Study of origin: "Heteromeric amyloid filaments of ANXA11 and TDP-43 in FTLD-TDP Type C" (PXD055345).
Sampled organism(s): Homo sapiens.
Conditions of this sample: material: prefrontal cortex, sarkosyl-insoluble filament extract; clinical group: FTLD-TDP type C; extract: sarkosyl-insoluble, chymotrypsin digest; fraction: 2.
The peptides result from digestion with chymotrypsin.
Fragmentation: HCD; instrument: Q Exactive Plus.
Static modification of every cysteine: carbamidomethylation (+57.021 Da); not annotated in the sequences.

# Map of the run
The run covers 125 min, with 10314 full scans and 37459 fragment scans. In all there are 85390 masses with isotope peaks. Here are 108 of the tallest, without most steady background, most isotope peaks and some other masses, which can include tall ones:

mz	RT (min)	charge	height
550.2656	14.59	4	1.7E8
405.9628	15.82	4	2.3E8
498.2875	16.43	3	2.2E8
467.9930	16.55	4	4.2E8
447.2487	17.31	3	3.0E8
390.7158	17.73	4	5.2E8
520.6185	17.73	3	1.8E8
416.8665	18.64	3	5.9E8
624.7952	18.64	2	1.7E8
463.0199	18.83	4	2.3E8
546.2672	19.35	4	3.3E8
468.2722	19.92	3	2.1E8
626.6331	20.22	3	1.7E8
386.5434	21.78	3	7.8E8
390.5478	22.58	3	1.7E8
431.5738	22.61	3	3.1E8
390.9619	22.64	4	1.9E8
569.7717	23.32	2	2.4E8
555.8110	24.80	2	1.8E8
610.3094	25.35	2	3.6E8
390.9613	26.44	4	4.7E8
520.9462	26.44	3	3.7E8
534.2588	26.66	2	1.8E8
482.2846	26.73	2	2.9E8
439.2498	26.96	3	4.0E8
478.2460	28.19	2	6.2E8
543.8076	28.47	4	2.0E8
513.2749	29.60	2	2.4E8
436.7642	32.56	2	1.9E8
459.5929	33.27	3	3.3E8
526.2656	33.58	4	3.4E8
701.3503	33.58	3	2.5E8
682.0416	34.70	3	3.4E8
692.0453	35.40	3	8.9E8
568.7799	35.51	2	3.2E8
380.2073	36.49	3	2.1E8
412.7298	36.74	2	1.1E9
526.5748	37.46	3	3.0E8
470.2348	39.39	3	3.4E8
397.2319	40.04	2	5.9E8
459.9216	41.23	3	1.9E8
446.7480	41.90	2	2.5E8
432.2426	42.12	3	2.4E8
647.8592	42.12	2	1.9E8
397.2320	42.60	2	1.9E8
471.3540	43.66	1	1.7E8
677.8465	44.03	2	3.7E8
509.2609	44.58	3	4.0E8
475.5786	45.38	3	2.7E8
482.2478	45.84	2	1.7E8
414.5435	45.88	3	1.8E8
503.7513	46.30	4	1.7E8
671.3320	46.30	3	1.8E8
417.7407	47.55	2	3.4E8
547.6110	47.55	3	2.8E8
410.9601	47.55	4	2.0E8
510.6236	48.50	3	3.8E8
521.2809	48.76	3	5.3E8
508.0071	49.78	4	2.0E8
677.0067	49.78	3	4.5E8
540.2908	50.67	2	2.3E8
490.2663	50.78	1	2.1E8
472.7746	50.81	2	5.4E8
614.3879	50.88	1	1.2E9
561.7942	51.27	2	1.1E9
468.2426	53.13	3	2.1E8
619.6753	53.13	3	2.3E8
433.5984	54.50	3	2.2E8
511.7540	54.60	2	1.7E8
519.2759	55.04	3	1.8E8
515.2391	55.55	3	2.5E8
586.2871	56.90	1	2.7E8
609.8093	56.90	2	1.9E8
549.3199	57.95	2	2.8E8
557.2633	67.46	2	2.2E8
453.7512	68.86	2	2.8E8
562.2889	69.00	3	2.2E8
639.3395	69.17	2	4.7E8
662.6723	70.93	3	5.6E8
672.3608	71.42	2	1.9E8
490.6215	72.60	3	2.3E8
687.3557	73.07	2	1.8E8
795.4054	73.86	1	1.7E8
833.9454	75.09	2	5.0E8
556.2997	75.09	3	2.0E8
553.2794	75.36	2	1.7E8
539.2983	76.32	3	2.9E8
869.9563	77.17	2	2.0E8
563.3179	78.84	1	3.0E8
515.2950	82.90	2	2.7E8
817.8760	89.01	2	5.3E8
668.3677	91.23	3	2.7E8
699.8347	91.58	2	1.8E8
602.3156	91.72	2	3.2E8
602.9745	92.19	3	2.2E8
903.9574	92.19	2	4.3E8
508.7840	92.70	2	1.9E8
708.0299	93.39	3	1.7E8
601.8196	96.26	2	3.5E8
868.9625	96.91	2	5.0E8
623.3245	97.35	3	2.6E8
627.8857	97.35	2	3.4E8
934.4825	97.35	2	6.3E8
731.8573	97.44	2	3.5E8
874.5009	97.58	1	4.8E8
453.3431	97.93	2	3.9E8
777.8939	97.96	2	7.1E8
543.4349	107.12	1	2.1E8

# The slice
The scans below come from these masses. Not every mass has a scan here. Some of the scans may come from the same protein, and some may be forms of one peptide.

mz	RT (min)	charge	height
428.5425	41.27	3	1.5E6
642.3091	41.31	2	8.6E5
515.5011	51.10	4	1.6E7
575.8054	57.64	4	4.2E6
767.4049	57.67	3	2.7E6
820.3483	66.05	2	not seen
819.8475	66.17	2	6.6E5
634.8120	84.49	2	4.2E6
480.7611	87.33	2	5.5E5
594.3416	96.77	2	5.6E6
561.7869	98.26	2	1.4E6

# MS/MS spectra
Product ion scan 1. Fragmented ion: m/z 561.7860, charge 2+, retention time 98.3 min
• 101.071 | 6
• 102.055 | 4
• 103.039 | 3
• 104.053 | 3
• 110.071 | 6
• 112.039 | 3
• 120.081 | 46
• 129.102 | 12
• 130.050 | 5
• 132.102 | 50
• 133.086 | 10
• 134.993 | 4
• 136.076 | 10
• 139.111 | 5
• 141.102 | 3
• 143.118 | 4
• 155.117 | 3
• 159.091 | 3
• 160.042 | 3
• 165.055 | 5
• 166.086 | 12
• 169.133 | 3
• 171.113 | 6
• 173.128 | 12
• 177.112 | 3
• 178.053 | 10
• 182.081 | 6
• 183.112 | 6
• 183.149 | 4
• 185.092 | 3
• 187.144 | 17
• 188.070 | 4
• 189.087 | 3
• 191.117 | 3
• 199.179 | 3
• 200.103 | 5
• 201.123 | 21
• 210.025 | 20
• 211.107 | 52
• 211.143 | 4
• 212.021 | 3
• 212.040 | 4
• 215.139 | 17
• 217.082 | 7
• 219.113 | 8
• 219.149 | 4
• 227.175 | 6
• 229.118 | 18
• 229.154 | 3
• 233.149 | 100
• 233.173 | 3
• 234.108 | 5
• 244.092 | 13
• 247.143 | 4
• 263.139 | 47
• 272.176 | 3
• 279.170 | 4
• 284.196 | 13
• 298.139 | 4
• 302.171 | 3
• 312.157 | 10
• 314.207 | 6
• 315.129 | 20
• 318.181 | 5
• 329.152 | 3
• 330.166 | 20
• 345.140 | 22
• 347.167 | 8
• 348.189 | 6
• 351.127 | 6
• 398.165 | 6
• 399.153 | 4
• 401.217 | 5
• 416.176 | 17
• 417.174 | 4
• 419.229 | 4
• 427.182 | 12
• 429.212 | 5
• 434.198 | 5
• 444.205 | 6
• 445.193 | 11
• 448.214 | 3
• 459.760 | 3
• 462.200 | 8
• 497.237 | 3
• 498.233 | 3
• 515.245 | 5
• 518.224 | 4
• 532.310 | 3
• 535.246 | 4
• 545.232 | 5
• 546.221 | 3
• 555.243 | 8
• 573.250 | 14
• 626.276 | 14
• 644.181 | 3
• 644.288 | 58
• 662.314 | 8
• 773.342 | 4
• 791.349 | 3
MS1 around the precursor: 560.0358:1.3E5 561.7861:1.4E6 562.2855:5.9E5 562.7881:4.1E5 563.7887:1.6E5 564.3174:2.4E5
Likeliest peptide: (ac)-SVTDQAFVTL
Reliability: 0.99
Alternatives: none found
Source protein: a variant or close relative of Glycogenin-2 (GYG2, O15488)
What each peak is:
y2: 233.15
b6: 644.29
b2-H2O: 211.11
y1: 132.10
imm(F): 120.08
internal TDQ: 345.14
a2: 201.12
b3: 330.17
internal DQA: 315.13
b2: 229.12
y2-H2O: 215.14
internal TDQA: 416.18
b5: 573.25
b6-H2O: 626.28
internal DQ: 244.09
b4-H2O: 427.18
b4: 445.19
b3-H2O: 312.16
b5-H2O: 555.24
internal DQAF: 462.20
internal AF: 219.11
internal TD: 217.08
internal FVT: 348.19
imm(Q): 101.07
internal VTDQ: 444.21
y3-H2O: 314.21
internal AFV: 318.18
b1: 130.05
internal QA: 200.10
internal FV: 247.14
internal AFVT: 419.23
b7-H2O: 773.34
internal FV-CO: 219.15
a1: 102.06
a3: 302.17
internal AF-CO: 191.12
b7: 791.35
y5-H2O: 532.31
internal TD-CO: 189.09

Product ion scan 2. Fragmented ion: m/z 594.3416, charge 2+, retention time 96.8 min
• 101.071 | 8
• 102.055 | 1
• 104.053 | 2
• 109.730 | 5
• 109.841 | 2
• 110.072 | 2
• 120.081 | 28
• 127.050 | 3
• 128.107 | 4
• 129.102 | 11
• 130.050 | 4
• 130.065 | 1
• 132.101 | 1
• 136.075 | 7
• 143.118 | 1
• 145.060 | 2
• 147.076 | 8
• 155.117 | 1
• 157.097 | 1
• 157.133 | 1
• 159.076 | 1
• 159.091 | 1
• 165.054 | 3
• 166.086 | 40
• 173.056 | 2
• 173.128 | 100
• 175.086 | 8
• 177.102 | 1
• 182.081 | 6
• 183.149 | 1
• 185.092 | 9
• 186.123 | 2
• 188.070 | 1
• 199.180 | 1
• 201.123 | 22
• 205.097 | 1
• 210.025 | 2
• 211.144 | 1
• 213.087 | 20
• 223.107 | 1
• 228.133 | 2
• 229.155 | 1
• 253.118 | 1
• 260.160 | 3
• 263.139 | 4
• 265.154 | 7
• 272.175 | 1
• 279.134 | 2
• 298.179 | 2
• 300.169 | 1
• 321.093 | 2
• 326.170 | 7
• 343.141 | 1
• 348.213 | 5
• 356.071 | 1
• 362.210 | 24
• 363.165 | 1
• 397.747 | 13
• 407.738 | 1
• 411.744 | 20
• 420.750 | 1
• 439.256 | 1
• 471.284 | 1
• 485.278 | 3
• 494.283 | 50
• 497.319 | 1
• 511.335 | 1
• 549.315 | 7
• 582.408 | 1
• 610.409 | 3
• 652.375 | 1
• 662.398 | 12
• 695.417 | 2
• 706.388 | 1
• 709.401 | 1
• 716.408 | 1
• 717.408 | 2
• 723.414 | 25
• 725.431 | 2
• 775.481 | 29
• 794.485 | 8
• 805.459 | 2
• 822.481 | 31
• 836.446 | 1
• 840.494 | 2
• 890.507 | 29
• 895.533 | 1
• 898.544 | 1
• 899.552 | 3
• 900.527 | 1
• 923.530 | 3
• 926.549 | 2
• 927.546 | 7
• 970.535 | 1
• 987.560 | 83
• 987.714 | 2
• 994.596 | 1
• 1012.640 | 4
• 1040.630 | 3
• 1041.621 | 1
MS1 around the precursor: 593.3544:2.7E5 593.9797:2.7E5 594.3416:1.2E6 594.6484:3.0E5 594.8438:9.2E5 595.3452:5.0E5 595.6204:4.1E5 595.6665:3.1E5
Likeliest peptide: TVPDLLRGAVF
Reliability: 0.99
Alternatives: none found
Source protein: Serine--tRNA ligase, mitochondrial (SARS2, Q9NP81)
What each peak is:
a2: 173.13
y9: 987.56
y9^2: 494.28
y1: 166.09
y7: 775.48
y8: 890.51
imm(F): 120.08
b2: 201.12
internal PD: 213.09
y6: 662.40
internal PD-CO: 185.09
y2: 265.15
internal PDL: 326.17
y5: 549.32
b9: 923.53
y9-H2O^2: 485.28
internal GAV: 228.13
b3: 298.18
internal PDLLRG: 652.38
a9: 895.53
y9-NH3: 970.54
internal PDLL: 439.26

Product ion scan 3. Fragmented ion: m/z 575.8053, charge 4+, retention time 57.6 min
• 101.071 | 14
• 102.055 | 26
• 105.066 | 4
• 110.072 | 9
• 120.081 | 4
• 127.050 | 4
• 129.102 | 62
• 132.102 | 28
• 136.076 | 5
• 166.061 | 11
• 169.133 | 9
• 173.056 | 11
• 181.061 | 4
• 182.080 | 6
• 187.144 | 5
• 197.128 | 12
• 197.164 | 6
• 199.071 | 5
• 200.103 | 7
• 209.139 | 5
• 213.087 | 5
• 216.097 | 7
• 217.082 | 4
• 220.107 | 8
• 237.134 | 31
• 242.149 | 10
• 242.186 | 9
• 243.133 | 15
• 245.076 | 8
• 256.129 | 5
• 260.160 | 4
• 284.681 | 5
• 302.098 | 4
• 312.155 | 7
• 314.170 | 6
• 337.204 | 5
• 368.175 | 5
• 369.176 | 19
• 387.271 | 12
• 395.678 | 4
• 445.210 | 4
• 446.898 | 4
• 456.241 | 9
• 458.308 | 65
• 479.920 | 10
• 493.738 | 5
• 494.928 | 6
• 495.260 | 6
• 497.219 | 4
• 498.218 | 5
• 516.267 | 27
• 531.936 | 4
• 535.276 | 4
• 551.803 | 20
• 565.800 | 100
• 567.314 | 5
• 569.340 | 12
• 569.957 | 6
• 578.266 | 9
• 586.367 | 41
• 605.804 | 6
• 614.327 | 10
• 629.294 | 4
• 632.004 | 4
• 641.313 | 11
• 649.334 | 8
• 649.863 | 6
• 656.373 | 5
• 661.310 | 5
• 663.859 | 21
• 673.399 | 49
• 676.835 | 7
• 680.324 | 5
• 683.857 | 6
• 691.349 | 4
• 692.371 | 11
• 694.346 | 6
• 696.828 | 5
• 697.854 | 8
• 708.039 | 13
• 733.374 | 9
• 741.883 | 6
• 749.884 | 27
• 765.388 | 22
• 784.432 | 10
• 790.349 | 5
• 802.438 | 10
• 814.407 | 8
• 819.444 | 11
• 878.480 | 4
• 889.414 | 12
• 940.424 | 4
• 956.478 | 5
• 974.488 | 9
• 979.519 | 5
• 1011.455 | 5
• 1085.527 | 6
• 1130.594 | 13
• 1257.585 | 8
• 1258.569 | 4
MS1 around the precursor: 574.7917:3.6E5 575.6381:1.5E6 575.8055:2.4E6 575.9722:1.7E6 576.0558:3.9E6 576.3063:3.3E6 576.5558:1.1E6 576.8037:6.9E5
Likeliest peptide: KLPNQTHPDVPVGDESQARVL
Reliability: 0.99
Alternatives: none found
Source protein: Serine--tRNA ligase, mitochondrial (SARS2, Q9NP81)
What each peak is:
b10^2: 565.80
y4: 458.31
y6: 673.40
y5: 586.37
y1: 132.10
b14^2: 749.88
b9^2: 516.27
imm(E): 102.06
b12^2: 663.86
internal PVGD: 369.18
imm(Q): 101.07
b10: 1130.59
y3: 387.27
internal VP: 197.13
y5-NH3: 569.34
b7: 819.44
b13^2: 692.37
internal GD: 173.06
b11^2: 614.33
y7-H2O: 784.43
y7: 802.44
internal VP-CO: 169.13
y9: 974.49
imm(H): 110.07
internal PNQTH: 578.27
b2: 242.19
b15^2: 814.41
internal DE: 245.08
internal SQ: 216.10
internal QA: 200.10
internal PDV: 312.16
b13-NH3^2: 683.86
y6-NH3: 656.37
internal ES-H2O: 199.07
internal PD: 213.09
y9-H2O: 956.48
internal PVGDE: 498.22
y6^2: 337.20
internal ES: 217.08
internal GDE: 302.10

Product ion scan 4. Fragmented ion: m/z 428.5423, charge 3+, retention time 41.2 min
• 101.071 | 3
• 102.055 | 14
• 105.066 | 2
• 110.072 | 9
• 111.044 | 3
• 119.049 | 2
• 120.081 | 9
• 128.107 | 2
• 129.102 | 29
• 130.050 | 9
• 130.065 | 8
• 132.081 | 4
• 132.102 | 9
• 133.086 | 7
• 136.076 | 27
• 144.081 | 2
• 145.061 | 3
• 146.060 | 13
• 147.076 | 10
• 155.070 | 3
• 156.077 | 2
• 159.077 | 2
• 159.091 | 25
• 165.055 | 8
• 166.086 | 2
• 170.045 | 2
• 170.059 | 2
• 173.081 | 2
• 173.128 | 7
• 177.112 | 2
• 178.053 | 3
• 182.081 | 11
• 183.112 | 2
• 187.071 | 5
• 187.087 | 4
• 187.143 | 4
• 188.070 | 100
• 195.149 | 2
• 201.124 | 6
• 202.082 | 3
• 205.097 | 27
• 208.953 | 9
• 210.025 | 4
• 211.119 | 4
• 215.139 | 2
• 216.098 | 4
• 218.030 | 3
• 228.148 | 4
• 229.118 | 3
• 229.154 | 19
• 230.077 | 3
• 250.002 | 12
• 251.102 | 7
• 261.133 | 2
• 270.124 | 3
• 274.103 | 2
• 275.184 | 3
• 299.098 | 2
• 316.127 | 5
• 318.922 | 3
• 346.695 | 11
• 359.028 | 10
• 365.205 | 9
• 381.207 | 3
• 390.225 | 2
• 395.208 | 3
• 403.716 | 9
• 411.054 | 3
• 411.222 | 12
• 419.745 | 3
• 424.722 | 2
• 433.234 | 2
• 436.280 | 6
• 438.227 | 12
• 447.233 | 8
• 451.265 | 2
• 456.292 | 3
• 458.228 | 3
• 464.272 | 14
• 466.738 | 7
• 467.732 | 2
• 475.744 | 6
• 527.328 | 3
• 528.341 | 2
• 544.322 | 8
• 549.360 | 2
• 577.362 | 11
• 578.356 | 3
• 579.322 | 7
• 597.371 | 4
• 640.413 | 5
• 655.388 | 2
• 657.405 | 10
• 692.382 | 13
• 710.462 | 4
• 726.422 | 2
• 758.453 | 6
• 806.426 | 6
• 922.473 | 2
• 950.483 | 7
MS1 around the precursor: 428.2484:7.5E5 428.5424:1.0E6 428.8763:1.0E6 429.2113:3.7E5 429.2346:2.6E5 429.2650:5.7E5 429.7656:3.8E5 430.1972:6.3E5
Likeliest peptide: ARHVLDNSGEW
Reliability: 0.99
Alternatives: none found
Source protein: Dephospho-CoA kinase domain-containing protein (DCAKD, Q8WVC6)
What each peak is:
y1: 205.10
imm(W): 159.09
b4: 464.27
imm(E): 102.06
b6: 692.38
b8-H2O^2: 438.23
b6^2: 346.70
b5: 577.36
imm(H): 110.07
b7^2: 403.72
b3: 365.21
b8^2: 447.23
b9: 950.48
b9-H2O^2: 466.74
a4: 436.28
b7: 806.43
b9^2: 475.74
y2-H2O: 316.13
b2-NH3: 211.12
b2: 228.15
y1-H2O: 187.09
b7-NH3^2: 395.21
a5: 549.36
internal SGE: 274.10

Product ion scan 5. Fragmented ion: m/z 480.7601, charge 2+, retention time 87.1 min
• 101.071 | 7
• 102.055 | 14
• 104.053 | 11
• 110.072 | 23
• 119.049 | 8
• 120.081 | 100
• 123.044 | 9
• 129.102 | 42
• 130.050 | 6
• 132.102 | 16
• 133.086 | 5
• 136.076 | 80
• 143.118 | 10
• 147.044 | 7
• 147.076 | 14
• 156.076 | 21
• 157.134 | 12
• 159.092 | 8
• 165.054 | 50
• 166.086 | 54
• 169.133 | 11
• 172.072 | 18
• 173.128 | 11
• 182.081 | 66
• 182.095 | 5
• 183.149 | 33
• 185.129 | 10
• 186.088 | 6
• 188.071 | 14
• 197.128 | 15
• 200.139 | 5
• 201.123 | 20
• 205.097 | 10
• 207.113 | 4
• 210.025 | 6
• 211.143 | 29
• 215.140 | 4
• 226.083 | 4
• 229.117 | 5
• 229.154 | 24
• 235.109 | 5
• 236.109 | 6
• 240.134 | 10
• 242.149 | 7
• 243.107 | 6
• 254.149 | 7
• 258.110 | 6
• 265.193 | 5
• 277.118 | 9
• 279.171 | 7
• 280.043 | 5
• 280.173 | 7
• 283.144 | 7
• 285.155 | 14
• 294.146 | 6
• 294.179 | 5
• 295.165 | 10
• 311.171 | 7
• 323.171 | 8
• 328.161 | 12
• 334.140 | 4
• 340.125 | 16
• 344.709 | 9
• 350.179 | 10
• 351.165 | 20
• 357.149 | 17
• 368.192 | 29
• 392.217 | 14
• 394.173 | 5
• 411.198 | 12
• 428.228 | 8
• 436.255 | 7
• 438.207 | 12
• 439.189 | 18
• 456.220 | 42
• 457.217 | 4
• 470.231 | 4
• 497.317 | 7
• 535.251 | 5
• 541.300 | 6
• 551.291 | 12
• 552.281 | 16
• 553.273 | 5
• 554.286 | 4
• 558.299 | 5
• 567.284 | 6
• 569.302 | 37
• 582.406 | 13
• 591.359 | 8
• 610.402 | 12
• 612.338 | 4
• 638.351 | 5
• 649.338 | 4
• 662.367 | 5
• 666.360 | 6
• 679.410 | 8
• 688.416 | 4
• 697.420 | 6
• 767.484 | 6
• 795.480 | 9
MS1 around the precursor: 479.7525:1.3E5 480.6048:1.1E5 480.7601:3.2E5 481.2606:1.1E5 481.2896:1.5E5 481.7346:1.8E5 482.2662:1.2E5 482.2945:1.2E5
Likeliest peptide: QNNVLPLY
Reliability: 0.99
Alternatives: none found
Source protein: Glycogenin-2 (GYG2, O15488)
What each peak is:
imm(Y): 136.08
y1: 182.08
b4: 456.22
b5: 569.30
b4-NH3: 439.19
b3: 357.15
b5-NH3: 552.28
b3-NH3: 340.13
y3: 392.22
internal NNV: 328.16
b5-H2O: 551.29
b4-H2O: 438.21
y2: 295.17
a1: 101.07
b2: 243.11
b6: 666.36
b6-NH3: 649.34
b2-NH3: 226.08

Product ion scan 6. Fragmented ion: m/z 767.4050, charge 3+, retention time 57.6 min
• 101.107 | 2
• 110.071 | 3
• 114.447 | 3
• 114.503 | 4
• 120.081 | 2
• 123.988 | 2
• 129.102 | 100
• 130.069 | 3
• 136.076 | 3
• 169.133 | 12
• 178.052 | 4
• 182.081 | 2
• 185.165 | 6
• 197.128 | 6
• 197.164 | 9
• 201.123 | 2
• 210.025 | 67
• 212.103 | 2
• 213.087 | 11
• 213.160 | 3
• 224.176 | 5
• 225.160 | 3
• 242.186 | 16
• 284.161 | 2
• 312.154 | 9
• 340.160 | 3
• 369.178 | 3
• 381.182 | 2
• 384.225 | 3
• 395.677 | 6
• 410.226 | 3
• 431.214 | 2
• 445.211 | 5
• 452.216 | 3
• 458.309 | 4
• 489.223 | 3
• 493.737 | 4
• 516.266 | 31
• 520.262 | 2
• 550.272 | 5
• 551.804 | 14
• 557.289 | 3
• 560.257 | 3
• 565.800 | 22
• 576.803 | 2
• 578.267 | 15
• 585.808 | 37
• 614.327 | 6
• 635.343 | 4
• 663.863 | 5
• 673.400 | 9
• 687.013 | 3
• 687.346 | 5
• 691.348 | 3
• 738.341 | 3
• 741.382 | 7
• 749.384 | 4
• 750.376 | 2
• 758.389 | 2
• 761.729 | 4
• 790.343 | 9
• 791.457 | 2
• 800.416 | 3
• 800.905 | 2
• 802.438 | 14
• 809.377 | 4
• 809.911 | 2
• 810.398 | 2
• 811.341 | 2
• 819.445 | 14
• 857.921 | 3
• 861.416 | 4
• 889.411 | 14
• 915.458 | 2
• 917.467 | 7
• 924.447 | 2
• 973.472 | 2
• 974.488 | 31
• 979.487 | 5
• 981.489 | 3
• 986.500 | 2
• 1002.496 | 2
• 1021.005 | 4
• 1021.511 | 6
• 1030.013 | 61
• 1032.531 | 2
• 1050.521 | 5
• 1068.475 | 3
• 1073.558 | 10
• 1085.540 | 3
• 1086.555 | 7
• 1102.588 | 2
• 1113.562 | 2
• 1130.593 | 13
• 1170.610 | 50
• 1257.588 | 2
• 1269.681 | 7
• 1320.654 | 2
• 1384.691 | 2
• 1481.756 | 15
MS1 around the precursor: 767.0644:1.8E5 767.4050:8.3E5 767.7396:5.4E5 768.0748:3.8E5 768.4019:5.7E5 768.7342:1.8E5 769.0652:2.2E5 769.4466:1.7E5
Same neutral mass as scan 3, at another charge and at about the same time. The peaks in common include that scan's b10, b10^2, b11^2, b12^2, y4, y6, y7 and y9.
Likeliest peptide: KLPNQTHPDVPVGDESQARVL
Reliability: 0.99
Alternatives: none found
Source protein: Serine--tRNA ligase, mitochondrial (SARS2, Q9NP81)
What each peak is:
y19^2: 1030.01
y11: 1170.61
y11^2: 585.81
y9: 974.49
b9^2: 516.27
b10^2: 565.80
b2: 242.19
internal PNQTH: 578.27
y14: 1481.76
y7: 802.44
b7: 819.45
b10: 1130.59
internal VP-CO: 169.13
internal PD: 213.09
y10: 1073.56
y6: 673.40
internal PDV: 312.15
y12: 1269.68
y14^2: 741.38
y20^2: 1086.56
y8: 917.47
internal VP: 197.13
b11^2: 614.33
y19-H2O^2+i: 1021.51
y19^3+i: 687.35
b12^2: 663.86
b2-H2O: 224.18
y4: 458.31
y12^2: 635.34
parent-NH3^3: 761.73
y19-H2O^2: 1021.01
imm(H): 110.07
b7^2: 410.23
internal PNQ: 340.16
b2-NH3: 225.16
y2-H2O: 213.16
b16^2: 857.92
y18^2: 981.49
b10-NH3^2: 557.29
y19^3: 687.01
internal PVGD: 369.18
a1: 101.11
y15^2: 809.91
y11-H2O^2: 576.80
internal PN: 212.10
b10-NH3: 1113.56
y15-H2O^2: 800.91
a7: 791.46
y17-H2O^2: 915.46

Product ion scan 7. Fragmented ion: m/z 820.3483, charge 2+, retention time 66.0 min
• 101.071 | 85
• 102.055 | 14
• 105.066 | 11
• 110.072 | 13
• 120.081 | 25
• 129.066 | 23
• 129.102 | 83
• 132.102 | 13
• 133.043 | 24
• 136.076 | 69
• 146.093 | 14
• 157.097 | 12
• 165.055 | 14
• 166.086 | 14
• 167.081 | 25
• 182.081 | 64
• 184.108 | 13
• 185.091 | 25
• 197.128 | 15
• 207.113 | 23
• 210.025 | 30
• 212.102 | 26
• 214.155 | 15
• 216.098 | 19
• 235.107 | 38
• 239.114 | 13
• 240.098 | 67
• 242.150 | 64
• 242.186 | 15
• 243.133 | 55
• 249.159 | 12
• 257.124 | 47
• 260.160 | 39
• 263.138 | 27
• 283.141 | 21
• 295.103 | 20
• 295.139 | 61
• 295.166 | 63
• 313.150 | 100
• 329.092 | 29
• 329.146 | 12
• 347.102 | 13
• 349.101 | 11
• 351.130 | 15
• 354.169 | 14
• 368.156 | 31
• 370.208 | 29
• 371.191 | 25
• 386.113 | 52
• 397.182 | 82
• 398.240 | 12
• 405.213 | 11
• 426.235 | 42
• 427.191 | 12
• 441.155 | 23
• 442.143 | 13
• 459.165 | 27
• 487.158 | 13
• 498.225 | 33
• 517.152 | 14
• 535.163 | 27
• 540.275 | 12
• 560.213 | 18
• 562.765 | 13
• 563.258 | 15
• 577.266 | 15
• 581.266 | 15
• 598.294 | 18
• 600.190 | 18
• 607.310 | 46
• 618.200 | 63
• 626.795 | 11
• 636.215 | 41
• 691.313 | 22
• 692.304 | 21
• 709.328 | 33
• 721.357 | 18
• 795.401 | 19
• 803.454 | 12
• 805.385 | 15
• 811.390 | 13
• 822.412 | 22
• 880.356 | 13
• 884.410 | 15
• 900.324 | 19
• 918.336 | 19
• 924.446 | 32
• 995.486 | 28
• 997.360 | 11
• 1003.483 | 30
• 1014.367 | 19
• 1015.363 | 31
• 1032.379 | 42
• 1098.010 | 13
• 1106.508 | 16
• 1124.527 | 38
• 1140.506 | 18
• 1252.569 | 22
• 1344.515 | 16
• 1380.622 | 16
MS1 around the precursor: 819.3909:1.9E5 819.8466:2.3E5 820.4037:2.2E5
Likeliest peptide: EGCGMTPNANPSQIY at M+1
Reliability: 0.99
Alternatives: none found
Source protein: Serine--tRNA ligase, mitochondrial (SARS2, Q9NP81)
What each peak is:
internal TPN: 313.15
imm(Q): 101.07
internal PNAN: 397.18
imm(Y): 136.08
y1: 182.08
b6-H2O: 618.20
y2: 295.17
internal TPN-H2O: 295.14
b4-H2O: 386.11
y5: 607.31
internal PSQI: 426.24
b10: 1032.38
b6: 636.22
b10-NH3: 1015.36
y9: 1003.48
b3-H2O: 329.09
b5: 535.16
imm(C(cam)): 133.04
internal PNA: 283.14
b9-H2O: 900.32
b9: 918.34
b10-H2O: 1014.37
y6: 721.36
b13: 1344.52
internal PNANPS: 581.27
a1: 102.06
b5-H2O: 517.15
b3: 347.10
internal NPSQ: 427.19
y3-H2O: 405.21
internal CGM: 349.10

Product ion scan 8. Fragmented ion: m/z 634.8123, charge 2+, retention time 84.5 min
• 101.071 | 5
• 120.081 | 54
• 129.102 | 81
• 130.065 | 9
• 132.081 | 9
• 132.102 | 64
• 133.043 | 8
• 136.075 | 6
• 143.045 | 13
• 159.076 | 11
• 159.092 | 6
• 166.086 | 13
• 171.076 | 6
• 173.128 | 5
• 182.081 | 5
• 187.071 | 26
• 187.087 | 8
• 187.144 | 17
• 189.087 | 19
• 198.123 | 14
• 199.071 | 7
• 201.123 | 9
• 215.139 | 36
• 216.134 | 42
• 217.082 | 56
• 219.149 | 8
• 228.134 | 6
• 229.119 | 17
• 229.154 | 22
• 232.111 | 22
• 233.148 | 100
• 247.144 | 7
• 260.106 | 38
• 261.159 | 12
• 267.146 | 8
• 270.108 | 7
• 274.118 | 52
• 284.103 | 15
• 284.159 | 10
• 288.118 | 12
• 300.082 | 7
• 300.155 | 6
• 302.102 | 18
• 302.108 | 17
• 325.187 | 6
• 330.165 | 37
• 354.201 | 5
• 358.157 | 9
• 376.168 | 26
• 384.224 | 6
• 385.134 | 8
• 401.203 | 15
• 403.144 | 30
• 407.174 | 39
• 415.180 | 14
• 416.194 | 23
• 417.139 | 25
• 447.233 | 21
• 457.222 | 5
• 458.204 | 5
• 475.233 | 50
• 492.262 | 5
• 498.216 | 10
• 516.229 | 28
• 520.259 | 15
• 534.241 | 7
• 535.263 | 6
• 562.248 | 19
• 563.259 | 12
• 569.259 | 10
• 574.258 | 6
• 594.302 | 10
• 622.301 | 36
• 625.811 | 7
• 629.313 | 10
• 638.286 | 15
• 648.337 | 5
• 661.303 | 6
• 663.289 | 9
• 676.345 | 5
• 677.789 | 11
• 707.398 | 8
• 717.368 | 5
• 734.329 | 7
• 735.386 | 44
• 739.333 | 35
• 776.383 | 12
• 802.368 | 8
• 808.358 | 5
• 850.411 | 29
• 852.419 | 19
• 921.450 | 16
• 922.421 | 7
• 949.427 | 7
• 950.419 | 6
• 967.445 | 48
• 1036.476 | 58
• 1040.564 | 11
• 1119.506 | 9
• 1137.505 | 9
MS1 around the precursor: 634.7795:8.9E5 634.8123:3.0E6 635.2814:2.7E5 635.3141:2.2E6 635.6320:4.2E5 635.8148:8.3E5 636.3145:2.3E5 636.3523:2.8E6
Likeliest peptide: SKCVFLDADTL
Reliability: 0.99
Alternatives: none found
Source protein: Glycogenin-2 (GYG2, O15488)
What each peak is:
y2: 233.15
y1: 132.10
b9: 1036.48
internal DT: 217.08
imm(F): 120.08
b4: 475.23
b6: 735.39
b2: 216.13
internal CVF: 407.17
internal CV: 260.11
y3-H2O: 330.17
y2-H2O: 215.14
b5: 622.30
internal DADT: 403.14
b7: 850.41
y5-H2O: 516.23
internal DA: 187.07
b3: 376.17
internal CV-CO: 232.11
internal DT-CO: 189.09
internal LD: 229.12
b8: 921.45
y4-H2O: 401.20
internal CVFL: 520.26
internal LDAD: 415.18
b2-H2O: 198.12
internal ADT: 288.12
internal FL: 261.16
y7-H2O: 776.38
internal DA-CO: 159.08
a5: 594.30
y6-H2O: 629.31
internal LD-CO: 201.12
b3-H2O: 358.16
b10-H2O: 1119.51
imm(C(cam)): 133.04
internal VF-CO: 219.15
parent-H2O^2: 625.81
internal ADT-H2O: 270.11
internal DT-H2O: 199.07
internal VF: 247.14
y5: 534.24
internal LDA: 300.16
b4-NH3: 458.20
b4-H2O: 457.22
b6-H2O: 717.37

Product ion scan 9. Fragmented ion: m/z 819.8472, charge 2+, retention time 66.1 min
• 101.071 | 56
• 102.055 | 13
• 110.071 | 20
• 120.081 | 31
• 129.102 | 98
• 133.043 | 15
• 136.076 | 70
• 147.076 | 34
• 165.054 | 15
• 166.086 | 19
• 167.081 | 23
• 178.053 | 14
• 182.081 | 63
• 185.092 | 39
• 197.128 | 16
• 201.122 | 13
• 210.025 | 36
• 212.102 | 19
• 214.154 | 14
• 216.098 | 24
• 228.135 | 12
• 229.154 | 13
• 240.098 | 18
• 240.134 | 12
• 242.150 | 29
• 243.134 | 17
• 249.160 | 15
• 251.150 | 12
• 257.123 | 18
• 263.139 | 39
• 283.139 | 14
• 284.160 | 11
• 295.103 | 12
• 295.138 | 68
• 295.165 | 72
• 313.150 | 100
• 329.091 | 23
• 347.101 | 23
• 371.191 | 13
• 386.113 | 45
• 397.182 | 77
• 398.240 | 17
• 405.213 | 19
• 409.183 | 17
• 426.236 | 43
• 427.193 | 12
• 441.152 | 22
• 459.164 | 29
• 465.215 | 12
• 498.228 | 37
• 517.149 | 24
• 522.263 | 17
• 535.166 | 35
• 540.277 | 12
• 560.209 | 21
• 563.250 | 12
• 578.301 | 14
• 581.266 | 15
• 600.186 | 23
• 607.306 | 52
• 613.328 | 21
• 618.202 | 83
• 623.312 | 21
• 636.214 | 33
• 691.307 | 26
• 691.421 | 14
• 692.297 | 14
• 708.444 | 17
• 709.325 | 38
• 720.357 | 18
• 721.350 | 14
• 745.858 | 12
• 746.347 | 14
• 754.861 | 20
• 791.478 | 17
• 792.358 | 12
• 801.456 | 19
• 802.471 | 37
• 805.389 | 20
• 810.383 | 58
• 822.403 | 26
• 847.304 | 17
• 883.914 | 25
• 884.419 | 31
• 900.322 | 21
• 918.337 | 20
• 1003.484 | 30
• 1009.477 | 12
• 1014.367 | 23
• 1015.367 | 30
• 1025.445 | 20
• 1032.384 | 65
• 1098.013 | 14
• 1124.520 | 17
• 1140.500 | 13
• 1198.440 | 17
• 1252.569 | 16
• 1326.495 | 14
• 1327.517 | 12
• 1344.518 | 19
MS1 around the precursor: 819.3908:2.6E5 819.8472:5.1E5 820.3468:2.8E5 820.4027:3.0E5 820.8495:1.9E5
Likeliest peptide: EGCGMTPNANPSQIY
Reliability: 0.99
Alternatives: none found
Source protein: Serine--tRNA ligase, mitochondrial (SARS2, Q9NP81)
What each peak is:
internal TPN: 313.15
b6-H2O: 618.20
internal PNAN: 397.18
y2: 295.17
imm(Y): 136.08
internal TPN-H2O: 295.14
b10: 1032.38
y1: 182.08
imm(Q): 101.07
y5: 607.31
b4-H2O: 386.11
internal PSQI: 426.24
b5: 535.17
b6: 636.21
b10-NH3: 1015.37
y9: 1003.48
b5-H2O: 517.15
b3-H2O: 329.09
b3: 347.10
b10-H2O: 1014.37
b9-H2O: 900.32
b9: 918.34
b13: 1344.52
y3-H2O: 405.21
b8: 847.30
internal PNANPS: 581.27
imm(C(cam)): 133.04
y6: 721.35
internal PNA: 283.14
a1: 102.06
internal NPSQ: 427.19

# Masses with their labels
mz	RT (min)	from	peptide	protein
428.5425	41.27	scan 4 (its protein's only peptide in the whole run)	ARHVLDNSGEW	DCAKD (rests on one peptide)
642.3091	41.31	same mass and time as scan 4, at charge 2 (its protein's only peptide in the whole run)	ARHVLDNSGEW	DCAKD (rests on one peptide)
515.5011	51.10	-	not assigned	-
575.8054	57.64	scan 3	KLPNQTHPDVPVGDESQARVL	SARS2
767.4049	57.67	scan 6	KLPNQTHPDVPVGDESQARVL	SARS2
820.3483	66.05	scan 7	EGCGMTPNANPSQIY at M+1	SARS2
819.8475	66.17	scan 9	EGCGMTPNANPSQIY	SARS2
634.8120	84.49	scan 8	SKCVFLDADTL	GYG2
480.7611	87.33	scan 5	QNNVLPLY	GYG2
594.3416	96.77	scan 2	TVPDLLRGAVF	SARS2
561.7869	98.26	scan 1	(ac)-SVTDQAFVTL	a variant or close relative of GYG2

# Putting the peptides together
- Scans 1, 5 and 8: 3 peptides of Glycogenin-2 (GYG2, O15488) or of its close relatives.
- Scans 2, 3, 6, 7 and 9: 3 peptides of Serine--tRNA ligase, mitochondrial (SARS2, Q9NP81). These scans cover residues 169-189 and 259-284 of its 518 residues.